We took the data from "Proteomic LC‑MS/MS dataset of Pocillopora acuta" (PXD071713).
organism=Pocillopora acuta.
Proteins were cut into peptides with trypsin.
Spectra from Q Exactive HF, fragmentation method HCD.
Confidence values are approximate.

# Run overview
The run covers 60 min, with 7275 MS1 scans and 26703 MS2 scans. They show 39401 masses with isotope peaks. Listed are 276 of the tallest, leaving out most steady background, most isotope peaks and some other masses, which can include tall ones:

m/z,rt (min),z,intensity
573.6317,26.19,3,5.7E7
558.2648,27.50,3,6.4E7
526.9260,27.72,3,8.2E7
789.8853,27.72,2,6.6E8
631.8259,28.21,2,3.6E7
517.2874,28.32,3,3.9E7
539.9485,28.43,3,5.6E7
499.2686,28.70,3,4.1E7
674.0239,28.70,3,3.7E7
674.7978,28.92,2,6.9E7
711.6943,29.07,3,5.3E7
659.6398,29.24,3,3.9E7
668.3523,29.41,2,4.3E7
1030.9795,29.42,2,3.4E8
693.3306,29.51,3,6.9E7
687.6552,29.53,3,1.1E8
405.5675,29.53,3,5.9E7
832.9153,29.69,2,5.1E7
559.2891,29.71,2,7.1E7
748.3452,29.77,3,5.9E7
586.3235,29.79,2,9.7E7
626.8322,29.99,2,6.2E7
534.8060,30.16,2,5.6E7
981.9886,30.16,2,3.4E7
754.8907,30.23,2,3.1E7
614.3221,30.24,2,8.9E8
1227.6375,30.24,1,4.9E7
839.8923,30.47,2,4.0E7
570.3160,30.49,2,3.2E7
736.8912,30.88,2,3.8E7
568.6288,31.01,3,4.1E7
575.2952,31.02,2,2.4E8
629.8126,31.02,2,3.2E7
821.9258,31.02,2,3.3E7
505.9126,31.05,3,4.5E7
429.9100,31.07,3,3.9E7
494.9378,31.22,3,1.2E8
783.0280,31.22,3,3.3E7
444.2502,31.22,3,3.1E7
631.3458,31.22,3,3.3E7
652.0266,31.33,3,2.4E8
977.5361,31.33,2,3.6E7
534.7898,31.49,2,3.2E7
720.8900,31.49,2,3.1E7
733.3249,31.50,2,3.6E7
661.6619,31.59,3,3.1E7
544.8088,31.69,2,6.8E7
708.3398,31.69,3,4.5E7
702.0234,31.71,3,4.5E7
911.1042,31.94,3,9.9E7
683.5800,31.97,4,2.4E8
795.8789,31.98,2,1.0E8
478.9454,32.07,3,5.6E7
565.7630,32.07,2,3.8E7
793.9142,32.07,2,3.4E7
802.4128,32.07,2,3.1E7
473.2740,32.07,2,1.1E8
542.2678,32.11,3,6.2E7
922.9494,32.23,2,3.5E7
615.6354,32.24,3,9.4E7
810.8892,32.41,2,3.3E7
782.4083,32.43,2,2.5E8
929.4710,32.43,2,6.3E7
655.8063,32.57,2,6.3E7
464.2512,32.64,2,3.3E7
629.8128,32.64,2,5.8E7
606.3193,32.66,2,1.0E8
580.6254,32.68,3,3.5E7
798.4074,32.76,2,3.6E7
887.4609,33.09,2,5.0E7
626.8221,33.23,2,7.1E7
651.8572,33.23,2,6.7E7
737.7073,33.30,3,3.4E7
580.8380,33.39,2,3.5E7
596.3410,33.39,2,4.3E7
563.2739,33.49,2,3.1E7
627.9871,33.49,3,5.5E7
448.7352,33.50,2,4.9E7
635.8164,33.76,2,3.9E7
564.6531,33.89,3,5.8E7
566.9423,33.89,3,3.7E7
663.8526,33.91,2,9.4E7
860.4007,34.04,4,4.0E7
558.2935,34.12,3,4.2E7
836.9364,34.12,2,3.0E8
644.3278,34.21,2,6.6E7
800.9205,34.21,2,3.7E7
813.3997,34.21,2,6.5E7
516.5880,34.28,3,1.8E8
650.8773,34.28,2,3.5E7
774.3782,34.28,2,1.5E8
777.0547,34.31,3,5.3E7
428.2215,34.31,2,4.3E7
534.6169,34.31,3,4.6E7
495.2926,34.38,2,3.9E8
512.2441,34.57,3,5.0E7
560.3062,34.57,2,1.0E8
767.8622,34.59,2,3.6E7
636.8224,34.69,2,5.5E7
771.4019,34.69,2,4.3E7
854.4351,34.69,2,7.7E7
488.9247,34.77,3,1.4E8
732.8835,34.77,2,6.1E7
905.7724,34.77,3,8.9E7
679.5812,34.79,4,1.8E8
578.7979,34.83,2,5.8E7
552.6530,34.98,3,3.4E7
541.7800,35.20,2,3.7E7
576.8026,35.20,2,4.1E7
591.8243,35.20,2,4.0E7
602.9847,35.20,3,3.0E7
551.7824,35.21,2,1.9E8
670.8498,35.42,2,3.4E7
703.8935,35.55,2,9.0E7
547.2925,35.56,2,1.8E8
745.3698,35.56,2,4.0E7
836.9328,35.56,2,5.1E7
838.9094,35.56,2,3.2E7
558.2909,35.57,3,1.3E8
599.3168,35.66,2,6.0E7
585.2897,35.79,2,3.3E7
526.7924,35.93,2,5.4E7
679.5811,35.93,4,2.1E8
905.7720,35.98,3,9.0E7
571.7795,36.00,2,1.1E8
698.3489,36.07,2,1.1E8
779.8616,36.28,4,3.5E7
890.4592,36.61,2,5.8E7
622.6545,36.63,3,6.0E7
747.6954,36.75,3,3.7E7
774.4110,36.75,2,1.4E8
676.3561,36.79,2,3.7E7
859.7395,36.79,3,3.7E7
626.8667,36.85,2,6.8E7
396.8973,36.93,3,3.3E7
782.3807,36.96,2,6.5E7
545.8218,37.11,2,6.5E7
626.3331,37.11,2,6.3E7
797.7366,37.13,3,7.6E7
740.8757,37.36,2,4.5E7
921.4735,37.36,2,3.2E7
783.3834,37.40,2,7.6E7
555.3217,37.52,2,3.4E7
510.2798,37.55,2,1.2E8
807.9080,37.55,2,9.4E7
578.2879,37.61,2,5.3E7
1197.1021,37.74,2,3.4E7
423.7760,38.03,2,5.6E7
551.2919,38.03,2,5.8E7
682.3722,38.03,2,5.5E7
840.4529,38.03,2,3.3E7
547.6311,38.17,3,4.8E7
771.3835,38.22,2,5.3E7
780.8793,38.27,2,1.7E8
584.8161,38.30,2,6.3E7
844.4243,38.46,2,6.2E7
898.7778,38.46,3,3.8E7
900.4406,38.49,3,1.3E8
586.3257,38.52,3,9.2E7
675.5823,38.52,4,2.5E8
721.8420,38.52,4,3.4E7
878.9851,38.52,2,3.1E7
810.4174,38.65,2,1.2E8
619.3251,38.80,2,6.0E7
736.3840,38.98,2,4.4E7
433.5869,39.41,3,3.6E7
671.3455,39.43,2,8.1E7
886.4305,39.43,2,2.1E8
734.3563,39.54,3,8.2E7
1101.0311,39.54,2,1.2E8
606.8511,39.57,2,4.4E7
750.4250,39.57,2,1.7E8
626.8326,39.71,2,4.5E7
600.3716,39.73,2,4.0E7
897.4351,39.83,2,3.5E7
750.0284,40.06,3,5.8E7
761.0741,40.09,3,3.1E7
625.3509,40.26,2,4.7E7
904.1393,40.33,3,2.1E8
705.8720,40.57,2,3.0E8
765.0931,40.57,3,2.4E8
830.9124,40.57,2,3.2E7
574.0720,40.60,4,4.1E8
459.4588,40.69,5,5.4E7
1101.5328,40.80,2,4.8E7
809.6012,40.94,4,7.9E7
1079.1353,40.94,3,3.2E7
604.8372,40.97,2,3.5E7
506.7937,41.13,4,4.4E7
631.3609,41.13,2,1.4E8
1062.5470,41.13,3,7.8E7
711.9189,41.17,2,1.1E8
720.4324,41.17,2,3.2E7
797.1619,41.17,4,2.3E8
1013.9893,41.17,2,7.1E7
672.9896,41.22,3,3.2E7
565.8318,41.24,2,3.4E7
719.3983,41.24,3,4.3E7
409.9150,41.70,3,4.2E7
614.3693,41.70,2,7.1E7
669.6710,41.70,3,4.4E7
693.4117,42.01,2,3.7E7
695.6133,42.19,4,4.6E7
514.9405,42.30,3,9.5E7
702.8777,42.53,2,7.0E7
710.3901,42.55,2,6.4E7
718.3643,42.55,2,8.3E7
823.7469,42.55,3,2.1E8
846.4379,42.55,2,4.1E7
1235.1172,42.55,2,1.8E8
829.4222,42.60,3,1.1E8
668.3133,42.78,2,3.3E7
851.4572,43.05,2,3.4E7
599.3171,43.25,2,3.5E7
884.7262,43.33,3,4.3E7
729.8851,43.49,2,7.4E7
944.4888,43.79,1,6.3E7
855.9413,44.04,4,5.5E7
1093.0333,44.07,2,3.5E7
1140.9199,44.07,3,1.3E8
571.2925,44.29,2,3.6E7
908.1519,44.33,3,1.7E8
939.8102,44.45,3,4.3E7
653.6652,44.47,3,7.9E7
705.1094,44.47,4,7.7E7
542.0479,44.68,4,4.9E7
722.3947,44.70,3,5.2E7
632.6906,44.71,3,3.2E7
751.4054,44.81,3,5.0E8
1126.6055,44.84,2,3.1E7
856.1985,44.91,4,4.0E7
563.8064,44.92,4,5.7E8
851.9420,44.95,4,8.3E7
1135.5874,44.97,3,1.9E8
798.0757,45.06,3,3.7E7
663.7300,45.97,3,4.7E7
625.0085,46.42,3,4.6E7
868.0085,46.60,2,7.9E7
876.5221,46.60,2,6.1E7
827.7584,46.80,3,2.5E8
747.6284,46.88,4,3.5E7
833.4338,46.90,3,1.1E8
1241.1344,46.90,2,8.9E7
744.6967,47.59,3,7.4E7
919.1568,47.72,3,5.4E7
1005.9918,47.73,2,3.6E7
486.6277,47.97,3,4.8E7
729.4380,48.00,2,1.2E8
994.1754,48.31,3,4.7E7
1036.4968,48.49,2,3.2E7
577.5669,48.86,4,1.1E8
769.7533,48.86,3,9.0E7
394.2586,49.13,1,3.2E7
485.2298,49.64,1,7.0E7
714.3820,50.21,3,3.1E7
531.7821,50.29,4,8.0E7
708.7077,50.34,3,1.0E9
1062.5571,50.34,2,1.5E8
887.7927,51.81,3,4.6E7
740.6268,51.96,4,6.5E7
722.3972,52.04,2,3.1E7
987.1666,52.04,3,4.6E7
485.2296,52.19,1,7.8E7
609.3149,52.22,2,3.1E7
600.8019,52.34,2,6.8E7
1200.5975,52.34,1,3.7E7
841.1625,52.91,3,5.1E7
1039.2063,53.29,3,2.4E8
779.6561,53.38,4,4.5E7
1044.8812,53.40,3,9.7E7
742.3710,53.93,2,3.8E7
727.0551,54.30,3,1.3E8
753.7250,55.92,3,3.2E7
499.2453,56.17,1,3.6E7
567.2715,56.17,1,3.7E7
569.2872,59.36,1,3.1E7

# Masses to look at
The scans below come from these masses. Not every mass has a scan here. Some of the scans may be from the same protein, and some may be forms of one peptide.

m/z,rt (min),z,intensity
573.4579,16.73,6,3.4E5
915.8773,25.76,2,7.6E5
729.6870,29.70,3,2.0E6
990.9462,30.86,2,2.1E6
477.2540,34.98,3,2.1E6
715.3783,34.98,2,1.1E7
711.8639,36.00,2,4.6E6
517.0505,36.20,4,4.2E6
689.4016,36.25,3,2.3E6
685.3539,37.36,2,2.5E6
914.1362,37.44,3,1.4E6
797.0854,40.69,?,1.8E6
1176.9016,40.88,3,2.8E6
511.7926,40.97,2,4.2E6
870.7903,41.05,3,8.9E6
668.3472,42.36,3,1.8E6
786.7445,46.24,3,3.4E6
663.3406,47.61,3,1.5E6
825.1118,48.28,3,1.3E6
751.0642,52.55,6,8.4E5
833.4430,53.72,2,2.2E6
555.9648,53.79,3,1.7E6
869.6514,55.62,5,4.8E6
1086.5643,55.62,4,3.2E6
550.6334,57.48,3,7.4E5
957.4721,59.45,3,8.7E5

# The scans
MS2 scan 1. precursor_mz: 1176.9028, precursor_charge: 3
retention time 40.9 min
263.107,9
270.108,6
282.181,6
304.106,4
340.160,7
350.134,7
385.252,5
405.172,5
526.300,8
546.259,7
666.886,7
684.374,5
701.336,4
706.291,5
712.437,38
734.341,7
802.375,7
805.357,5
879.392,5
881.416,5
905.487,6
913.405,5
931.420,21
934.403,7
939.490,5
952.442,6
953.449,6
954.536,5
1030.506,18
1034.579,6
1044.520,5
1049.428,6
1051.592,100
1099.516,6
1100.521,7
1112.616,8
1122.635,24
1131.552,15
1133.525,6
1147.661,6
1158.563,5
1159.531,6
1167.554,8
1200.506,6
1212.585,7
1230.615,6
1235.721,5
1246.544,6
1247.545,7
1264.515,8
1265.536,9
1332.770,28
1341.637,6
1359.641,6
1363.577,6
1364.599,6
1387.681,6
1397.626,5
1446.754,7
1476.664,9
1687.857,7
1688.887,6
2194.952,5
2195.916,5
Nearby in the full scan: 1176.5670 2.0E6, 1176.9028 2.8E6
Annotation:
701.336	b5
712.437	y7
802.375	b6
913.405	b7-H2O
931.420	b7
1200.506	b10
1265.536	b22-NH3^2
1363.577	b11
1476.664	b12
2194.952	b18
Peptide candidates:
#1 YFDKFTEPGDYIC[Carbamidomethyl]VEDTNPSAPNRPGQGLIK: probable
Source protein: a variant or close relative of Rhamnosyl O-methyltransferase (PMEA_00015955, A0AAU9X2I5, Pocillopora meandrina)

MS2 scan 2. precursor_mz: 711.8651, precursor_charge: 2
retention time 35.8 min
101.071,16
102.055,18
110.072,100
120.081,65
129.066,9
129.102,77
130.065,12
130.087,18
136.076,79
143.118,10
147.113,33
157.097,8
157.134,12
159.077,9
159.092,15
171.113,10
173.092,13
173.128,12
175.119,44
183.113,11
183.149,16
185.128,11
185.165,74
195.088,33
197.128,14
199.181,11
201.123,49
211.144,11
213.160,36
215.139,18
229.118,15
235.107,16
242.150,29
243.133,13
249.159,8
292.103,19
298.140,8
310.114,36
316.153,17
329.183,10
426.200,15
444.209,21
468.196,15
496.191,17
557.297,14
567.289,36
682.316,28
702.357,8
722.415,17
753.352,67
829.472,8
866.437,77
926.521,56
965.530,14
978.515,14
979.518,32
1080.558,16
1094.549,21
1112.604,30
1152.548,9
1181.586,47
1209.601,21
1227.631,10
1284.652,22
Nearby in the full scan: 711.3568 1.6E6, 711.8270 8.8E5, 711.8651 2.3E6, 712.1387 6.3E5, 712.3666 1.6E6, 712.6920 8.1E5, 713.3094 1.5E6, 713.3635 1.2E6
Annotation:
101.071	a2
129.066	b2
136.076	immonium Y
175.119	y1
242.150	b3
298.140	internal ISD-H2O
316.153	internal ISD
329.183	b4
426.200	b5-H2O
444.209	b5
557.297	b6
567.289	y4
682.316	y5
753.352	y6
866.437	y7
979.518	y8
1094.549	y9
1181.586	y10
Peptide candidates:
#1 GAISDILADTYQR: confident
Source protein: Amidase domain-containing protein (pdam_00023472, A0A3M6UXV3, Pocillopora damicornis)

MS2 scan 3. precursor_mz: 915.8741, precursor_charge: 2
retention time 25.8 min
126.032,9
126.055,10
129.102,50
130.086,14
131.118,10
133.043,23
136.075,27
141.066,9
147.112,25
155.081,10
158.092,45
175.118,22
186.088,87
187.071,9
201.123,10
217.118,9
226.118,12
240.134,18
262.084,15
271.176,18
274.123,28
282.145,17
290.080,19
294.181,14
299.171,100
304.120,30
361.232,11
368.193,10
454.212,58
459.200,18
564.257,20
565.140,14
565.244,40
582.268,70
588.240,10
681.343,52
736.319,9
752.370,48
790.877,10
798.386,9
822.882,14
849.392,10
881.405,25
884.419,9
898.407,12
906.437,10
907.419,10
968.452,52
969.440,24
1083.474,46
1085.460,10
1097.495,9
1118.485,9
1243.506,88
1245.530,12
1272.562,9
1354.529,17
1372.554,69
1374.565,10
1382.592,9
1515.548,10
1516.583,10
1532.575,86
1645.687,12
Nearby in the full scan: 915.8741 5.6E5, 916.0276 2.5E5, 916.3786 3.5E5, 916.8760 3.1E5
Annotation:
129.102	y1-H2O
130.086	y1-NH3
133.043	immonium C(cam)
147.112	y1
158.092	a2
186.088	b2
262.084	internal C[Carbamidomethyl]E-CO
271.176	a3
274.123	internal LC[Carbamidomethyl]
282.145	b3-NH3
290.080	internal C[Carbamidomethyl]E
294.181	y2
299.171	b3
454.212	y3
459.200	b4
564.257	y4-H2O
565.140	internal C[Carbamidomethyl]EC[Carbamidomethyl]D
565.244	y4-NH3
582.268	y4
588.240	b5
681.343	y5
752.370	y6
881.405	y7
968.452	y8
1083.474	y9
1243.506	y10
1354.529	y11-H2O
1372.554	y11
1515.548	y12-NH3
1532.575	y12
1645.687	y13
Peptide candidates:
#1 NALC[Carbamidomethyl]EC[Carbamidomethyl]DSEAVQC[Carbamidomethyl]FK: confident
Source protein: Phospholipase A2 (pdam_00002778, A0A3M6TTU8, Pocillopora damicornis)

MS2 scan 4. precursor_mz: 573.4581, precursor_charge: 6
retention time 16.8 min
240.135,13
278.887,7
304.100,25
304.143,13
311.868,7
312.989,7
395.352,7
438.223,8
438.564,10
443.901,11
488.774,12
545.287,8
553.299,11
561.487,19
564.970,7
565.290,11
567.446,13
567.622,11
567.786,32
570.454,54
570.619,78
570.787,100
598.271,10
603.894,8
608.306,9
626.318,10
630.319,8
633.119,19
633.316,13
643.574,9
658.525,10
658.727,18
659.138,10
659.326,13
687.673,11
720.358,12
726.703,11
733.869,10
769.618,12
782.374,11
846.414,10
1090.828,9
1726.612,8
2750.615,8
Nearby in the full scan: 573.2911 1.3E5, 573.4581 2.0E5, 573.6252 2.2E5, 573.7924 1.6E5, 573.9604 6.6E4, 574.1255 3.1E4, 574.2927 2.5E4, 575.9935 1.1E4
Annotation: -
Peptide candidates: no reliable match

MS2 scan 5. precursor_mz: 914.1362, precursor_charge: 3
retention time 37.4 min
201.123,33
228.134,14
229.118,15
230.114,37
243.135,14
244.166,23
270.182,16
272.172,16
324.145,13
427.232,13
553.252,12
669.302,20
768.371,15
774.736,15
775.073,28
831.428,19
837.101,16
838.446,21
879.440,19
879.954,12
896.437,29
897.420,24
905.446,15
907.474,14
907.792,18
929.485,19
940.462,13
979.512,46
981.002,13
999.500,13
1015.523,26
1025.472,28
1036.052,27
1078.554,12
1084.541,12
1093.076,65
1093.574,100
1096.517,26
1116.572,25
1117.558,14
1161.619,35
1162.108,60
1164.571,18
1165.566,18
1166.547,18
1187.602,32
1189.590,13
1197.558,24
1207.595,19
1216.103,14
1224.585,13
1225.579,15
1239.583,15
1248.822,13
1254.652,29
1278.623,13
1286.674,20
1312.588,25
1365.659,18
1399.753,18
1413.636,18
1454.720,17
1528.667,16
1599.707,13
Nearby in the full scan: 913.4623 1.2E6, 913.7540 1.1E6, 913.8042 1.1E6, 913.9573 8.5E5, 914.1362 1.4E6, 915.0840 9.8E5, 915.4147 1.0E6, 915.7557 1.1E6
Annotation:
230.114	b2
553.252	b4
774.736	y19^3
775.073	y19^3 13C
838.446	y7
879.440	y14^2
979.512	y16^2
1036.052	y17^2
1093.076	y18^2
1093.574	y18^2 13C
1161.619	y19^2
1254.652	y20^2
1454.720	y12
Peptide candidates:
#1 TQWHNITVFRPYLQDTVNSYVR via the M+3 peak: probable
Source protein: Single-stranded DNA-binding protein, mitochondrial (PMEA_00034812, A0AAU9WBY1, Pocillopora meandrina)

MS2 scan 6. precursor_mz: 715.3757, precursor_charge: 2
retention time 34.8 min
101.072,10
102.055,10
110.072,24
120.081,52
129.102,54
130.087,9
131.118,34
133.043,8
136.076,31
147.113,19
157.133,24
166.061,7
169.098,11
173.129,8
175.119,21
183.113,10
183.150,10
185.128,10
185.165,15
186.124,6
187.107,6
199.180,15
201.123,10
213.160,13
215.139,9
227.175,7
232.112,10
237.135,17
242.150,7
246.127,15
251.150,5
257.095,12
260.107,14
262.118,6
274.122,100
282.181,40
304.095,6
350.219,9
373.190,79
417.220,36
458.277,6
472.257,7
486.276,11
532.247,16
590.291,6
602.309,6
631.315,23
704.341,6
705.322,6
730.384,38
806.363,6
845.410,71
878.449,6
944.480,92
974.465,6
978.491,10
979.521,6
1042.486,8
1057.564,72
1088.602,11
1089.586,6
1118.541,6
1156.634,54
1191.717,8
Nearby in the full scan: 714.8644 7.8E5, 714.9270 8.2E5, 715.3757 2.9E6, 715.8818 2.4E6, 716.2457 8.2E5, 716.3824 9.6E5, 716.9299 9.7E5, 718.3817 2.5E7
Annotation:
101.072	immonium Q
133.043	immonium C(cam)
175.119	y1
185.165	internal VI-CO
213.160	internal VI
232.112	internal C[Carbamidomethyl]V-CO
246.127	a2
260.107	internal C[Carbamidomethyl]V
274.122	b2
373.190	b3
417.220	y3
458.277	a4
472.257	internal C[Carbamidomethyl]VIV
486.276	b4
532.247	y4
631.315	y5
730.384	y6
845.410	y7
944.480	y8
1057.564	y9
1156.634	y10
Peptide candidates:
#1 LC[Carbamidomethyl]VIVDVVDQNR: confident
Source protein: Large ribosomal subunit protein eL14 (pdam_00010304, A0A3M6UCV9, Pocillopora damicornis)

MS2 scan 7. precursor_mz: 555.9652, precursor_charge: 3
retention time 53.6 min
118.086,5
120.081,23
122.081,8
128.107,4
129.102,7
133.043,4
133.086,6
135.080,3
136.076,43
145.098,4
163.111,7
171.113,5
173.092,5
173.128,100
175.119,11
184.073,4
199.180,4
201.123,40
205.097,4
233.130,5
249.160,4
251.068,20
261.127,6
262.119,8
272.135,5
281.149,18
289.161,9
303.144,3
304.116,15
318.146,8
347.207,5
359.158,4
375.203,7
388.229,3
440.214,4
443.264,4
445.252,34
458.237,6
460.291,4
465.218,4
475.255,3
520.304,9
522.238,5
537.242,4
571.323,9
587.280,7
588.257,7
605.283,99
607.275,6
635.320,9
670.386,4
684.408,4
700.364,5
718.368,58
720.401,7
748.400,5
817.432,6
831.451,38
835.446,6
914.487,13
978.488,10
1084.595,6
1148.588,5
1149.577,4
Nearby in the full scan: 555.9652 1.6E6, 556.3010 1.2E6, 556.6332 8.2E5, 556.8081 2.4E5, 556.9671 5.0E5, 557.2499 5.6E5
Annotation:
120.081	immonium F
133.043	immonium C(cam)
171.113	internal LG
173.128	a2
175.119	y1
201.123	b2
205.097	internal GF
233.130	internal LM[Oxidation]-CO
261.127	internal LM[Oxidation]
262.119	internal GFG
272.135	y2-NH3
289.161	y2
303.144	y5^2
318.146	internal GLM[Oxidation]
375.203	internal LGFG
388.229	y3
445.252	y4
465.218	internal FGLM[Oxidation]
588.257	y5-NH3
605.283	y5
670.386	b7-H2O
718.368	y6
817.432	b8-H2O
831.451	y7
835.446	b8
914.487	y8-CH4SO
978.488	y8
1084.595	y10-CH4SO
1148.588	y10
Peptide candidates:
#1 SILGFGLM[Oxidation]ILC[Carbamidomethyl]GVNR: confident
Source protein: Phospholipase A2 (pdam_00002778, A0A3M6TTU8, Pocillopora damicornis)

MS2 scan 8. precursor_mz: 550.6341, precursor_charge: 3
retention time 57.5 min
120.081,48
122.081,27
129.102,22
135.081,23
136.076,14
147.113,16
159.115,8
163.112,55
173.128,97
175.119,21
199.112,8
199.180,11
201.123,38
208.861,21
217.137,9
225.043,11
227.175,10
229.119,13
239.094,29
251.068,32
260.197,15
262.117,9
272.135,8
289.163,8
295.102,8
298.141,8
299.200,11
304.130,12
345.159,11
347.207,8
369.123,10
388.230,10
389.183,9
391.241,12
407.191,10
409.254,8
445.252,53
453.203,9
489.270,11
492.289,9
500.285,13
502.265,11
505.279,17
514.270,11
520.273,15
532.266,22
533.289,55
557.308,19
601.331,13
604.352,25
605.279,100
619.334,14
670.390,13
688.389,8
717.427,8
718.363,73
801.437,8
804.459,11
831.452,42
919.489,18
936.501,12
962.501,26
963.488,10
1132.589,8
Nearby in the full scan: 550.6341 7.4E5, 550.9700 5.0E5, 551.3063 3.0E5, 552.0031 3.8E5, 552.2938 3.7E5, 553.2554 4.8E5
Compared with scan 7, this peptide measures about 15.99 Da lighter. Recurring here: that scan's b2, y1, y2, y3, y4, y5, y6 and y7. Moved by the same mass: scan 7's y8 to 962.501, y10 to 1132.589.
Annotation:
120.081	immonium F
173.128	a2
175.119	y1
199.180	internal IL-CO
201.123	b2
227.175	internal IL
262.117	internal GFG
272.135	y2-NH3
289.163	y2
388.230	y3
445.252	y4
500.285	b5-H2O
557.308	b6-H2O
605.279	y5
670.390	b7-H2O
718.363	y6
801.437	b8-H2O
831.452	y7
962.501	y8
1132.589	y10
Peptide candidates:
#1 SILGFGLMILC[Carbamidomethyl]GVNR: confident
Source protein: Phospholipase A2 (pdam_00002778, A0A3M6TTU8, Pocillopora damicornis)

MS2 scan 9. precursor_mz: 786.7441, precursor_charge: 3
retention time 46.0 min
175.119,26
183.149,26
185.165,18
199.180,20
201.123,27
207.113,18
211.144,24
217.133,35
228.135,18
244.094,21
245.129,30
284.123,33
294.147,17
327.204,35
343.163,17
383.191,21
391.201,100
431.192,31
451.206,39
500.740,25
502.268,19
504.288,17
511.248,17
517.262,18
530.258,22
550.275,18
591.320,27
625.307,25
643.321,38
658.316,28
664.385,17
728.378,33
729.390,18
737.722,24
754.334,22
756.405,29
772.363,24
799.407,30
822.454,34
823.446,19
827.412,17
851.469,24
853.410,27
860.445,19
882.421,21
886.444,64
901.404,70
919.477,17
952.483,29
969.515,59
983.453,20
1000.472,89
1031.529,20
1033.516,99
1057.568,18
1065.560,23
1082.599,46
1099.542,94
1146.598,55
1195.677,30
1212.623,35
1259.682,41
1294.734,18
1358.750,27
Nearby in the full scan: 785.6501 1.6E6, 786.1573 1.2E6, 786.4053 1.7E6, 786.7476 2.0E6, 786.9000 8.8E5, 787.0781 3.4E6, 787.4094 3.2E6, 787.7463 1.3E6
Annotation:
183.149	internal LP-CO
201.123	internal SL
211.144	internal LP
217.133	a2
228.135	internal VQ
244.094	internal NE
245.129	b2
294.147	y2
327.204	y3-CH4SO
343.163	internal DVQ
391.201	y3
431.192	b4
502.268	a5
504.288	y4
517.262	y9^2
530.258	b5
591.320	y5
658.316	b6
728.378	y6
772.363	b7
799.407	y7
886.444	y8
901.404	b8
969.515	y9-CH4SO
983.453	b9-NH3
1000.472	b9
1033.516	y9
1082.599	y10-CH4SO
1099.542	b10
1146.598	y10
1195.677	y11-CH4SO
1212.623	b11
1259.682	y11
1358.750	y12
Peptide candidates:
#1 PFADVQNEVVILFSAHSLPM[Oxidation]K: possible
#2 FPADVQNEVVILFSAHSLPM[Oxidation]K: unlikely

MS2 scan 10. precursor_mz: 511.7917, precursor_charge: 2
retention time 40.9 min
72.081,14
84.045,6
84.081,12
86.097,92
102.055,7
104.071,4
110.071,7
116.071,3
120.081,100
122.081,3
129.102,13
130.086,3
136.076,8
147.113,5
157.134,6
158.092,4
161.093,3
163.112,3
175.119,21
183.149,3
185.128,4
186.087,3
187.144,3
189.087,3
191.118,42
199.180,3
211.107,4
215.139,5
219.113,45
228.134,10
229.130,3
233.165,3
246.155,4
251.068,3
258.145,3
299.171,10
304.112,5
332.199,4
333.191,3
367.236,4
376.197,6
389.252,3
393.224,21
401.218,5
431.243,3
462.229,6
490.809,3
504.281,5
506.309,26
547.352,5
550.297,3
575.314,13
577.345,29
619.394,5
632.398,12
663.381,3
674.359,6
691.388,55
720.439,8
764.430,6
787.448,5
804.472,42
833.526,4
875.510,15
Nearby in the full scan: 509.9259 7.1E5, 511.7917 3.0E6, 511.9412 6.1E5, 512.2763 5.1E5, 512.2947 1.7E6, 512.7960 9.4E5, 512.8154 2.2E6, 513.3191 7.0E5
Annotation:
86.097	immonium L/I
120.081	immonium F
157.134	internal AL-CO
158.092	y1-NH3
175.119	y1
185.128	internal AL
186.087	internal NA
191.118	a2
219.113	b2
228.134	internal LN
229.130	y2-NH3
246.155	y2
299.171	internal ALN
332.199	b3
376.197	y3-NH3
393.224	y3
506.309	y4
577.345	y5
674.359	y6-NH3
691.388	y6
787.448	y7-NH3
804.472	y7
875.510	y8
Peptide candidates:
#1 FALNALFAR: possible
#2 FALNAIFAR: possible
Source protein: CREG-like beta-barrel domain-containing protein (pdam_00008945, A0A3M6T7G1, Pocillopora damicornis)

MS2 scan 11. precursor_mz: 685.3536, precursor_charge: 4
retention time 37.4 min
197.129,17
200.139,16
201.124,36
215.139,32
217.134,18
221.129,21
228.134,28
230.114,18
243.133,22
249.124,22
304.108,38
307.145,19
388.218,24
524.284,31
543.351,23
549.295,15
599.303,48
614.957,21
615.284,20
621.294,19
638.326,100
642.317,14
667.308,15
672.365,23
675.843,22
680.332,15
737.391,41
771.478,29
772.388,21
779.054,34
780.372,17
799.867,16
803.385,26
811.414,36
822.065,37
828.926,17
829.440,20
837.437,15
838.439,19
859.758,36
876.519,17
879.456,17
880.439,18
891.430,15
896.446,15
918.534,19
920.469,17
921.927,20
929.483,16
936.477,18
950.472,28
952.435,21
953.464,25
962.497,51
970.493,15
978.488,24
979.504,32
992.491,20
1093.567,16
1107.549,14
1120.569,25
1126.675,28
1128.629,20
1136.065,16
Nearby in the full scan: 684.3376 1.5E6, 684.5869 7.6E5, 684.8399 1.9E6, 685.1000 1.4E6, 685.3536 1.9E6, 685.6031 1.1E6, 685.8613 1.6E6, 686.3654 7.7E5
Annotation:
230.114	b2
524.284	y4
621.294	y5-NH3
638.326	y5
737.391	y6
772.388	b12^2
780.372	b6
822.065	b20^3
828.926	b13^2
838.439	y7
879.456	y14^2
920.469	y15-NH3^2
950.472	b15^2
953.464	y8
962.497	b8-H2O
970.493	y16-H2O^2
979.504	y16^2
992.491	b16-NH3^2
1107.549	b18^2
Peptide candidates:
#1 TQWHNITVFRPYLQDTVNSYVR via the M+1 peak: confident
Source protein: Single-stranded DNA-binding protein, mitochondrial (PMEA_00034812, A0AAU9WBY1, Pocillopora meandrina)

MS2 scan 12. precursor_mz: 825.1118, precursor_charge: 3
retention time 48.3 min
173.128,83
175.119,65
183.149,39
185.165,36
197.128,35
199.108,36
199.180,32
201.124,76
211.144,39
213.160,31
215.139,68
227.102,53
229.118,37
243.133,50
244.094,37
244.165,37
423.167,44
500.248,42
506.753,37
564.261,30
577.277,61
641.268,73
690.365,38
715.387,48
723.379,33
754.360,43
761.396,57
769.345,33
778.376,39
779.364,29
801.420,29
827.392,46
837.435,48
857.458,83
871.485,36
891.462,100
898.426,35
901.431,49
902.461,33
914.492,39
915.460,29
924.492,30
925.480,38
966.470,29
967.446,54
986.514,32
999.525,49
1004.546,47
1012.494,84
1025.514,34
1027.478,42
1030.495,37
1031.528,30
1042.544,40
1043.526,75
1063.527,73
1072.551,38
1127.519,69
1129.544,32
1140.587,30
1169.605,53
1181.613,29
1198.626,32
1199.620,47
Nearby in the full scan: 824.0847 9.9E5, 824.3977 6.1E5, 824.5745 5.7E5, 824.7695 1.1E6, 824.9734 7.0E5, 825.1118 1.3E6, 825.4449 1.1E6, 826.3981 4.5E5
Annotation: -
Peptide candidates: no peptide assigned

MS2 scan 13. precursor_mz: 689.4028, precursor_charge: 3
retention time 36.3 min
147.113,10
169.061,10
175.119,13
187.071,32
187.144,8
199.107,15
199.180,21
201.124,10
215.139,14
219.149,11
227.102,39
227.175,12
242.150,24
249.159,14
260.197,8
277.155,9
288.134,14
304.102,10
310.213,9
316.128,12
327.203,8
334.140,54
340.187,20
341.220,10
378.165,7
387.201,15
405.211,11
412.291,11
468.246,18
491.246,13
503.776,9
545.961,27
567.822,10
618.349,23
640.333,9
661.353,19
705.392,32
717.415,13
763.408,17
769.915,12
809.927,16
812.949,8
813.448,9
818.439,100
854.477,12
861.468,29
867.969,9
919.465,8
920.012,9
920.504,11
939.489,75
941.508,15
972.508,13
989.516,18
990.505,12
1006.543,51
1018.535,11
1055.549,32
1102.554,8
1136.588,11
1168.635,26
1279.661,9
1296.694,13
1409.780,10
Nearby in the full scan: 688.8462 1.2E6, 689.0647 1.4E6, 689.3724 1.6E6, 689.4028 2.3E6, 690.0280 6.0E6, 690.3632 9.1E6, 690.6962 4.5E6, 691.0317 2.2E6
Annotation:
175.119	y1
199.180	a2
227.175	b2
310.213	b3-H2O
503.776	y8^2
567.822	y9^2
763.408	y12^2
812.949	y13^2
813.448	y13^2 13C
920.012	y15^2
989.516	y8-NH3
1006.543	y8
Peptide candidates:
#1 LLTLVYDIKPELHQNLR via the M+1 peak: probable
Source protein: V-type proton ATPase subunit G (pdam_00020961, A0A3M6TYZ4, Pocillopora damicornis)

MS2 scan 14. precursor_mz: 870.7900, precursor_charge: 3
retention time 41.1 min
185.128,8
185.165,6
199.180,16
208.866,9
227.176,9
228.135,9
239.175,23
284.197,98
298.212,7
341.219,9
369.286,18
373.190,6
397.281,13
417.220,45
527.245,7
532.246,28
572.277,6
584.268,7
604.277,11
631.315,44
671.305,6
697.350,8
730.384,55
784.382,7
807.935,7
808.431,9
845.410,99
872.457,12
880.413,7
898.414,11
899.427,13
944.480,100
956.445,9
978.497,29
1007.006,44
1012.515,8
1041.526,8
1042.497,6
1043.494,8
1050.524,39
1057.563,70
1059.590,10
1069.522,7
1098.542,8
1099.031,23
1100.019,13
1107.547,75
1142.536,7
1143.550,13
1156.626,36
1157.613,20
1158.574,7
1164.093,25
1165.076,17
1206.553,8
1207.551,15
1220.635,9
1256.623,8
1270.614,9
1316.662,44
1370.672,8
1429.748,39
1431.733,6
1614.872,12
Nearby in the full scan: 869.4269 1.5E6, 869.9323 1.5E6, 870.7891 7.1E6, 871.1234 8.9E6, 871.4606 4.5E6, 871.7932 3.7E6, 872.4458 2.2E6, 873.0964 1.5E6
Relative to scan 6, this peptide measures about 1180.61 Da heavier. Recurring here: scan 6's y3, y4, y5, y6, y7, y8, y9 and y10.
Annotation:
185.128	internal AL
199.180	internal LI-CO
227.176	internal LI
228.135	internal IN
284.197	b3
298.212	internal ALI
341.219	internal LIN
369.286	a4
373.190	internal LC[Carbamidomethyl]V
397.281	b4
417.220	y3
527.245	internal PDEGK
532.246	y4
631.315	y5
730.384	y6
807.935	y14^2
808.431	y14^2 13C
845.410	y7
872.457	y15^2
944.480	y8
978.497	y17^2
1007.006	y18^2
1041.526	y19-H2O^2
1050.524	y19^2
1057.563	y9
1098.542	y20-H2O^2
1099.031	y20-NH3^2
1107.547	y20^2
1156.626	y10
1164.093	y21^2
1220.635	y22^2
1316.662	y11
1429.748	y12
1614.872	y14
Peptide candidates:
#1 VALINSGPDEGKLC[Carbamidomethyl]VIVDVVDQNR: confident
Source protein: Large ribosomal subunit protein eL14 (pdam_00010304, A0A3M6UCV9, Pocillopora damicornis)

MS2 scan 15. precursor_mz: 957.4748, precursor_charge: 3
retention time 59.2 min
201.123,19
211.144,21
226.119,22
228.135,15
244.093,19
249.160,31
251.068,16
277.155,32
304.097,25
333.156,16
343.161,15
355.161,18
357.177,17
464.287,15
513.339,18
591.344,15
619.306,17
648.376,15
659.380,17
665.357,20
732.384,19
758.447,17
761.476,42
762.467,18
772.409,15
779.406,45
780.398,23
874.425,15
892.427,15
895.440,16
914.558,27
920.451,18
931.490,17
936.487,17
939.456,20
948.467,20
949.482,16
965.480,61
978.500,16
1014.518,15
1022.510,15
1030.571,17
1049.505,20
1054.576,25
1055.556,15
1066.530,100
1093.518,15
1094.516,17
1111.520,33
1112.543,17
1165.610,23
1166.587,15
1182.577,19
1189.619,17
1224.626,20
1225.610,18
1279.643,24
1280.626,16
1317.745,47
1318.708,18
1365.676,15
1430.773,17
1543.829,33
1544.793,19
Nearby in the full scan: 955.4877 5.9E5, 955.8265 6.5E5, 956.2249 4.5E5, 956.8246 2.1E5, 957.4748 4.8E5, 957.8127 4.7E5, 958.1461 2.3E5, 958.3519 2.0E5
Annotation:
249.160	a2
277.155	b2
343.161	internal VDQ
357.177	internal DQL
464.287	y4
619.306	b5
665.357	y6
732.384	b6
779.406	y7
895.440	b7
948.467	y8-NH3
965.480	y8
978.500	b8-H2O
1049.505	y9-NH3
1066.530	y9
1093.518	b9-H2O
1094.516	b9-NH3
1111.520	b9
1165.610	y10
1224.626	b10
1279.643	y11
Peptide candidates:
#1 YLVDQLYTDLFGYNVTWNSNGFLK: confident
Source protein: Rhamnosyl O-methyltransferase (PMEA_00015955, A0AAU9X2I5, Pocillopora meandrina)

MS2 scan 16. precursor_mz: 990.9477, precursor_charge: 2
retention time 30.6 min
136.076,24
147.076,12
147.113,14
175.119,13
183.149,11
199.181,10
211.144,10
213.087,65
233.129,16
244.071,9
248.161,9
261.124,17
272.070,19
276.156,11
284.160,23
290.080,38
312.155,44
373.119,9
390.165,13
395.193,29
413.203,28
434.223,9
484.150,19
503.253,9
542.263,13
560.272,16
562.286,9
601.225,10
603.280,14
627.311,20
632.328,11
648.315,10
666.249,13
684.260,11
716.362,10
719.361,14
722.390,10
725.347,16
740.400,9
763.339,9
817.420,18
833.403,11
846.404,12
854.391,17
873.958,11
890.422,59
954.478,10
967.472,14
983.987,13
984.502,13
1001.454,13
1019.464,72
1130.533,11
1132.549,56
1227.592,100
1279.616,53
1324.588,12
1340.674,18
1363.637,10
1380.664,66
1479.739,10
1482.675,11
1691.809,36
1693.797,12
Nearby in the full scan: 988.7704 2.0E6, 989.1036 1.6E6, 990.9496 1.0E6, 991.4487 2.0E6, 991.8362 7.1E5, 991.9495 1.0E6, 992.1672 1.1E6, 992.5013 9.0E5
Annotation:
147.113	y1
213.087	internal PD
272.070	b2-H2O
276.156	y2
290.080	b2
312.155	internal PDV
373.119	internal C[Carbamidomethyl]PD
413.203	internal PDVT
484.150	b4-H2O
560.272	internal PDVTF
601.225	b5
632.328	y5
684.260	b6-H2O
719.361	y6
833.403	y7
846.404	y15^2
890.422	y8
1001.454	y9-H2O
1019.464	y9
1132.549	y10
1279.616	y11
1363.637	y12-NH3
1380.664	y12
1479.739	y13
1691.809	y15
Peptide candidates:
#1 EC[Carbamidomethyl]PDVTFIEGNSNEIEK: confident
Source protein: Rhamnosyl O-methyltransferase (PMEA_00015955, A0AAU9X2I5, Pocillopora meandrina)

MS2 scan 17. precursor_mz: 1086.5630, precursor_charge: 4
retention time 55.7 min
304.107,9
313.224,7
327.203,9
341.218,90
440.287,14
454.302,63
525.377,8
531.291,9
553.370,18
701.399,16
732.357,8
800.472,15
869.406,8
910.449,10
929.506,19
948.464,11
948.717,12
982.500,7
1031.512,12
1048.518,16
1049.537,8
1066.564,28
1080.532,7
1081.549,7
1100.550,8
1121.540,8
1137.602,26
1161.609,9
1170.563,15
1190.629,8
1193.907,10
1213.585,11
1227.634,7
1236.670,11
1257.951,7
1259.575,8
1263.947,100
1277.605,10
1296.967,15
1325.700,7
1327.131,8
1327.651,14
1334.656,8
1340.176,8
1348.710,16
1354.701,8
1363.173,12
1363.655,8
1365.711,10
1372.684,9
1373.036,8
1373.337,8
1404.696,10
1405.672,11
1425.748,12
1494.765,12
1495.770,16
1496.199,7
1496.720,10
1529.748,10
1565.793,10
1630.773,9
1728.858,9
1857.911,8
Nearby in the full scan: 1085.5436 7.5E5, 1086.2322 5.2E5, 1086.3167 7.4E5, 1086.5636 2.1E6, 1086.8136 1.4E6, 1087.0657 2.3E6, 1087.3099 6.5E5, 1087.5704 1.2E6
Annotation:
313.224	a3
341.218	b3
454.302	b4
525.377	a5
531.291	y4
553.370	b5
701.399	y6
800.472	y7
929.506	y8
1049.537	y9-NH3
1066.564	y9
1137.602	y10
1193.907	y31^3
1236.670	y11
1263.947	y33^3
1296.967	y34^3
1334.656	y35^3
1340.176	y23^2
1348.710	y12-NH3
1365.711	y12
1404.696	y24^2
1494.765	y13
1495.770	y13 13C
1529.748	y26^2
1565.793	y14
1630.773	y28^2
1728.858	y15
1857.911	y16
Peptide candidates:
#1 NILLVPIAFTSDHIETLHELDIEYAEEVAHEVGIENIR via the M+1 peak: confident
Source protein: Ferrochelatase, mitochondrial (pdam_00011233, A0A3M6U6P9, Pocillopora damicornis)

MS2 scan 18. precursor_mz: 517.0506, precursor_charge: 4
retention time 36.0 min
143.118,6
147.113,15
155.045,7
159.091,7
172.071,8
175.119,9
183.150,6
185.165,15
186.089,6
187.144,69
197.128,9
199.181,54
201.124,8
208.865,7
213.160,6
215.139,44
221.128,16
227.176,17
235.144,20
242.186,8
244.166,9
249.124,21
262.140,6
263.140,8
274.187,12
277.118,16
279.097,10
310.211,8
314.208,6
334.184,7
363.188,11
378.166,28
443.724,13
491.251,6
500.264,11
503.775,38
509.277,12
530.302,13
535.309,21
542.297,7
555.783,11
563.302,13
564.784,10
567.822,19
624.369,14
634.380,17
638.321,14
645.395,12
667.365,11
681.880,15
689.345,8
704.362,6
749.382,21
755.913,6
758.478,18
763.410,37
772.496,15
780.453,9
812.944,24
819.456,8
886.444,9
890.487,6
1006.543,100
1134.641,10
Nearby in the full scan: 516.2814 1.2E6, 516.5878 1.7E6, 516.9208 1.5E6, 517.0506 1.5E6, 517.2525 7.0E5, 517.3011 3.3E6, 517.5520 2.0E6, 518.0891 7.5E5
Annotation:
175.119	y1
185.165	internal LV-CO
187.144	internal LT-CO
197.128	internal LT-H2O
199.181	a2
213.160	internal LV
215.139	internal LT
227.176	b2
235.144	internal VY-CO
242.186	internal IK
263.140	internal VY
279.097	internal YD
310.211	b3-H2O
314.208	internal TLV
334.184	y5^2
378.166	internal VYD
491.251	internal LVYD
503.775	y8^2
509.277	y12^3
530.302	y4
542.297	y13^3
567.822	y9^2
624.369	y10^2
667.365	y5
681.880	y11^2
763.410	y12^2
780.453	y6
812.944	y13^2
1006.543	y8
1134.641	y9
Peptide candidates:
#1 LLTLVYDIKPELHQNLR: confident
Source protein: V-type proton ATPase subunit G (pdam_00020961, A0A3M6TYZ4, Pocillopora damicornis)
Probable co-eluting peptide: GNTFELHWSITDK/3 at m/z 516.59, with y1 147.113, b2 172.071, y2 262.140, y3 363.188, y5 563.302, y6 749.382, y7 886.444

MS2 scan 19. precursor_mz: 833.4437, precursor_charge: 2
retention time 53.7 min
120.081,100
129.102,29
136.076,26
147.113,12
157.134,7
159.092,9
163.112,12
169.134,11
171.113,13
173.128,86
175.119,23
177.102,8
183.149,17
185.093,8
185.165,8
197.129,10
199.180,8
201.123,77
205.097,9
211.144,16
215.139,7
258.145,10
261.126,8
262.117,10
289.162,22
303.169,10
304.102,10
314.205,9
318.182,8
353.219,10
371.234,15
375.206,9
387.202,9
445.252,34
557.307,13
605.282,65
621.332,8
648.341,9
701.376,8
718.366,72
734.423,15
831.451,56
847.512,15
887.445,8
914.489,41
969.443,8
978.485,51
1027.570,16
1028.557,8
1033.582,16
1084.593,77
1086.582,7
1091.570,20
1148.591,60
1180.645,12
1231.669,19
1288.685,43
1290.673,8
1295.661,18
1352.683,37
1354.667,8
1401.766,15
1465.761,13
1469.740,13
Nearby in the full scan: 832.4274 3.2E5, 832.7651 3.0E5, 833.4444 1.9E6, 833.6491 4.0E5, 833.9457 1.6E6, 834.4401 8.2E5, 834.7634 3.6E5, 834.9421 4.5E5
Same neutral mass as scan 7, at another charge and at about the same time. Shared peaks include scan 7's y1, y2, y4, y5, y6, y7, y8 and y10.
Annotation:
120.081	immonium F
171.113	internal LG
173.128	a2
175.119	y1
177.102	internal GF-CO
201.123	b2
205.097	internal GF
261.126	internal LM[Oxidation]
262.117	internal GFG
289.162	y2
314.205	b3
318.182	internal LGF
353.219	b4-H2O
375.206	internal LGFG
445.252	y4
557.307	b6-H2O
605.282	y5
718.366	y6
831.451	y7
914.489	y8-CH4SO
978.485	y8
1027.570	y9-CH4SO
1084.593	y10-CH4SO
1091.570	y9
1148.591	y10
1231.669	y11-CH4SO
1288.685	y12-CH4SO
1295.661	y11
1352.683	y12
1401.766	y13-CH4SO
1465.761	y13
Peptide candidates:
#1 SILGFGLM[Oxidation]ILC[Carbamidomethyl]GVNR: confident
Source protein: Phospholipase A2 (pdam_00002778, A0A3M6TTU8, Pocillopora damicornis)

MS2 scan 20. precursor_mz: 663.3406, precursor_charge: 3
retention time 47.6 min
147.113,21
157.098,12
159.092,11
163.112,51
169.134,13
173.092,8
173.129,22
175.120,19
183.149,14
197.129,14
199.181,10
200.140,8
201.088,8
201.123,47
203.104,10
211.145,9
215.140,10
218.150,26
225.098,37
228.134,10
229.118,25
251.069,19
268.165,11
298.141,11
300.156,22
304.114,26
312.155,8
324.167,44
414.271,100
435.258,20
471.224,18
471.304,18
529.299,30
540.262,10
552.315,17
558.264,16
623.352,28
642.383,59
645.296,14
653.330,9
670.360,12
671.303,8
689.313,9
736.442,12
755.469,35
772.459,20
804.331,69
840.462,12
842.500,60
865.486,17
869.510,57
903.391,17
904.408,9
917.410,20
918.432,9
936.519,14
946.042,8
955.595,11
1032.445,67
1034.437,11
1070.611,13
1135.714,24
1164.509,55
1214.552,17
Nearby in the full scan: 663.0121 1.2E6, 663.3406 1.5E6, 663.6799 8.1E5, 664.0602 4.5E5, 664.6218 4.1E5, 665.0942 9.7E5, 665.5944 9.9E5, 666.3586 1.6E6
Annotation:
147.113	y1
169.134	internal PV-CO
197.129	internal PV
200.140	y2-H2O
201.123	y2-NH3
218.150	y2
225.098	b2
229.118	internal DI
268.165	internal PVA
312.155	internal DPV
324.167	b3
414.271	y4
529.299	y5
540.262	b5-H2O
558.264	b5
642.383	y6
671.303	b6-H2O
689.313	b6
755.469	y7
804.331	b7
842.500	y8
1032.445	b9
1070.611	y10
1214.552	b11-H2O
Peptide candidates:
#1 SHVFSMDIDLSLLDPVAK via the M+1 peak: confident
Source protein: Rhamnosyl O-methyltransferase (PMEA_00015955, A0AAU9X2I5, Pocillopora meandrina)

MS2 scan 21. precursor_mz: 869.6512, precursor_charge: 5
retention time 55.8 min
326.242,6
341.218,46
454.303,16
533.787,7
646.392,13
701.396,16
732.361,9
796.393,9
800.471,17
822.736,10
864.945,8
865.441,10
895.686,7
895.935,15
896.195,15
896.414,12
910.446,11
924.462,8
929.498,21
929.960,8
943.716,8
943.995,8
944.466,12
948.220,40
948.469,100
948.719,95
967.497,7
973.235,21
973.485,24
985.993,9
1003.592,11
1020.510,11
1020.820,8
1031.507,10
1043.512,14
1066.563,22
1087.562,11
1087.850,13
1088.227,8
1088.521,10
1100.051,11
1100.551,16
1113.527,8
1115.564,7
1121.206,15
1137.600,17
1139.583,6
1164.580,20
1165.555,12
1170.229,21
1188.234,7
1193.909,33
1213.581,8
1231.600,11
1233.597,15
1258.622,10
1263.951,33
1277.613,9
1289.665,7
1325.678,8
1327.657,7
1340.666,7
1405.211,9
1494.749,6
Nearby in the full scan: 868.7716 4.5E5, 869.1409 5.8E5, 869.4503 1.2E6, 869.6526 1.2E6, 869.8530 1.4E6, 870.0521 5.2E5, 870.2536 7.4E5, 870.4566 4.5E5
Annotation:
326.242	internal LLV
341.218	b3
454.303	b4
533.787	y9^2
701.396	y6
800.471	y7
864.945	y15^2
865.441	y15^2 13C
929.498	y8
985.993	y17^2
1043.512	y18^2
1066.563	y9
1100.051	y19^2
1100.551	y19^2 13C
1121.206	y29^3
1137.600	y10
1164.580	y20^2
1170.229	y30^3
1193.909	y31^3
1231.600	y32^3
1263.951	y33^3
1289.665	y22^2
1494.749	y13
Peptide candidates:
#1 NILLVPIAFTSDHIETLHELDIEYAEEVAHEVGIENIR via the M+2 peak: confident
Source protein: Ferrochelatase, mitochondrial (pdam_00011233, A0A3M6U6P9, Pocillopora damicornis)

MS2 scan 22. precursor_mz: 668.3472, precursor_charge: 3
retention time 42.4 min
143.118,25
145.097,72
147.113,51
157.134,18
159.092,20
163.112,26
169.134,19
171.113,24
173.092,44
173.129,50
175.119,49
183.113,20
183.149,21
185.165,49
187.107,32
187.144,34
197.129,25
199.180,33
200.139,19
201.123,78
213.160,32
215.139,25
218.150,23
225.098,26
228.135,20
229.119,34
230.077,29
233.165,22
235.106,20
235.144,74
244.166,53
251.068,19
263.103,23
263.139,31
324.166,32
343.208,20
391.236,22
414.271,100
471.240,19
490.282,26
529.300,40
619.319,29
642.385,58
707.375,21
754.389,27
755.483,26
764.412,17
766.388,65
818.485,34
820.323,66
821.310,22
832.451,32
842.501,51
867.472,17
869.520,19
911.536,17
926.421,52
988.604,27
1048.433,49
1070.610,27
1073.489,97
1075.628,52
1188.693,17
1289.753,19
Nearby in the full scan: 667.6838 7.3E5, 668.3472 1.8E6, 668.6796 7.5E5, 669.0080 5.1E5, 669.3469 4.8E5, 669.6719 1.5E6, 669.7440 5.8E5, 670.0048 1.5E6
Annotation:
147.113	y1
200.139	y2-H2O
201.123	y2-NH3
218.150	y2
225.098	b2
324.166	b3
414.271	y4
471.240	b4
529.300	y5
642.385	y6
820.323	b7
842.501	y8
1048.433	b9
1070.610	y10
Peptide candidates:
#1 SHVFSM[Oxidation]DIDLSLLDPVAK: probable
Source protein: Rhamnosyl O-methyltransferase (PMEA_00015955, A0AAU9X2I5, Pocillopora meandrina)
Probable co-eluting peptide: YVFC[Carbamidomethyl]FEFPAR/2 at m/z 668.31, with y1 175.119, b2 263.139, y3 343.208, y5 619.319, y6 766.388, y7 926.421, y8 1073.489

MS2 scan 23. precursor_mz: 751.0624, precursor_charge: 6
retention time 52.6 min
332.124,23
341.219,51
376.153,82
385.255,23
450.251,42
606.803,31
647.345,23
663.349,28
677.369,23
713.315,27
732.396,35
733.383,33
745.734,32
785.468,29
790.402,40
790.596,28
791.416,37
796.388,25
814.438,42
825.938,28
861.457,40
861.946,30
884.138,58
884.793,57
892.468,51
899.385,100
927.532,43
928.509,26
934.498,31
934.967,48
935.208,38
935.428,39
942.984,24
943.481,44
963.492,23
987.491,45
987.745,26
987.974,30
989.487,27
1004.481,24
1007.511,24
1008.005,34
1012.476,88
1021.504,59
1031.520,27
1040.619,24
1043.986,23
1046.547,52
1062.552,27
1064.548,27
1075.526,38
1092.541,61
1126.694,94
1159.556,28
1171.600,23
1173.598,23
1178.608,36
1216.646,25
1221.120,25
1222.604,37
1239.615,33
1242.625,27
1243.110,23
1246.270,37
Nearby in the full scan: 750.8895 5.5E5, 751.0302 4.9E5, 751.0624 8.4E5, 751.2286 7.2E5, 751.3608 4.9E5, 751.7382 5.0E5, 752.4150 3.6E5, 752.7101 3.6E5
Annotation:
341.219	b3
647.345	y11^2
791.416	b21^3
825.938	y14^2
861.457	y15^2
942.984	y16^2
943.481	y16^2 13C
1007.511	y17^2
1008.005	y17^2 13C
1242.625	y21^2
Peptide candidates:
#1 NILLVPIAFTSDHIETLHELDIEYAEEVAHEVGIENIRR via the M+3 peak: possible
Source protein: Ferrochelatase, mitochondrial (pdam_00011233, A0A3M6U6P9, Pocillopora damicornis), if the peptide is right

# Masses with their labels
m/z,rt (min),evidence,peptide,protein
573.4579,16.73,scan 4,no label,-
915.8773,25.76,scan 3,NALC[Carbamidomethyl]EC[Carbamidomethyl]DSEAVQC[Carbamidomethyl]FK,Phospholipase A2 (A0A3M6TTU8)
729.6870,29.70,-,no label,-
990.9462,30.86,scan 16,EC[Carbamidomethyl]PDVTFIEGNSNEIEK,Rhamnosyl O-methyltransferase (A0AAU9X2I5)
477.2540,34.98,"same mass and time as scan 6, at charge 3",LC[Carbamidomethyl]VIVDVVDQNR,Large ribosomal subunit protein eL14 (A0A3M6UCV9)
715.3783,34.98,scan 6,LC[Carbamidomethyl]VIVDVVDQNR,Large ribosomal subunit protein eL14 (A0A3M6UCV9)
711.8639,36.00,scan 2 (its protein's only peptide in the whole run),GAISDILADTYQR,Amidase domain-containing protein (A0A3M6UXV3) (rests on one peptide)
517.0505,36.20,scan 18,LLTLVYDIKPELHQNLR,V-type proton ATPase subunit G (A0A3M6TYZ4)
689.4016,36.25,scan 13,LLTLVYDIKPELHQNLR via the M+1 peak,V-type proton ATPase subunit G (A0A3M6TYZ4)
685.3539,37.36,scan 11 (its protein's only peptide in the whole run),TQWHNITVFRPYLQDTVNSYVR via the M+1 peak,"Single-stranded DNA-binding protein, mitochondrial (A0AAU9WBY1) (rests on one peptide)"
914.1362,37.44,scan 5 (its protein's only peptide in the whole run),TQWHNITVFRPYLQDTVNSYVR via the M+3 peak,"Single-stranded DNA-binding protein, mitochondrial (A0AAU9WBY1) (rests on one peptide)"
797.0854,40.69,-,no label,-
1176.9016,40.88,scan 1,YFDKFTEPGDYIC[Carbamidomethyl]VEDTNPSAPNRPGQGLIK,a variant or close relative of Rhamnosyl O-methyltransferase (A0AAU9X2I5)
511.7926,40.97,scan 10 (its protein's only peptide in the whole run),FALNALFAR (I or L uncertain),CREG-like beta-barrel domain-containing protein (A0A3M6T7G1) (rests on one peptide)
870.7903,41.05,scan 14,VALINSGPDEGKLC[Carbamidomethyl]VIVDVVDQNR,Large ribosomal subunit protein eL14 (A0A3M6UCV9)
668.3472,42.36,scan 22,SHVFSM[Oxidation]DIDLSLLDPVAK,Rhamnosyl O-methyltransferase (A0AAU9X2I5)
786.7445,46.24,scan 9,PFADVQNEVVILFSAHSLPM[Oxidation]K (uncertain),-
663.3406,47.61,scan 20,SHVFSMDIDLSLLDPVAK via the M+1 peak,Rhamnosyl O-methyltransferase (A0AAU9X2I5)
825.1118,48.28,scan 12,no label,-
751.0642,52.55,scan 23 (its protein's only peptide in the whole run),NILLVPIAFTSDHIETLHELDIEYAEEVAHEVGIENIRR via the M+3 peak (uncertain),"Ferrochelatase, mitochondrial (A0A3M6U6P9), if the peptide is right (rests on one peptide)"
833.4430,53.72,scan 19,SILGFGLM[Oxidation]ILC[Carbamidomethyl]GVNR,Phospholipase A2 (A0A3M6TTU8)
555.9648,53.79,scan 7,SILGFGLM[Oxidation]ILC[Carbamidomethyl]GVNR,Phospholipase A2 (A0A3M6TTU8)
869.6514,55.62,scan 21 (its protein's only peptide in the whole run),NILLVPIAFTSDHIETLHELDIEYAEEVAHEVGIENIR via the M+2 peak,"Ferrochelatase, mitochondrial (A0A3M6U6P9) (rests on one peptide)"
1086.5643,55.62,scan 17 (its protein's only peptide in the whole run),NILLVPIAFTSDHIETLHELDIEYAEEVAHEVGIENIR via the M+1 peak,"Ferrochelatase, mitochondrial (A0A3M6U6P9) (rests on one peptide)"
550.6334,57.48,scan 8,SILGFGLMILC[Carbamidomethyl]GVNR,Phospholipase A2 (A0A3M6TTU8)
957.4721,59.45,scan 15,YLVDQLYTDLFGYNVTWNSNGFLK,Rhamnosyl O-methyltransferase (A0AAU9X2I5)

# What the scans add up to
- Scans 1, 15, 16, 20 and 22: 4 peptides of Rhamnosyl O-methyltransferase (PMEA_00015955, A0AAU9X2I5, Pocillopora meandrina) or of its close relatives.
- Scans 3, 7, 8 and 19: 2 peptides of Phospholipase A2 (pdam_00002778, A0A3M6TTU8, Pocillopora damicornis). These scans cover residues 48-62 and 139-153 of its 169 residues.
- Scans 6 and 14: 2 peptides of Large ribosomal subunit protein eL14 (pdam_00010304, A0A3M6UCV9, Pocillopora damicornis). These scans cover residues 12-35 of its 126 residues.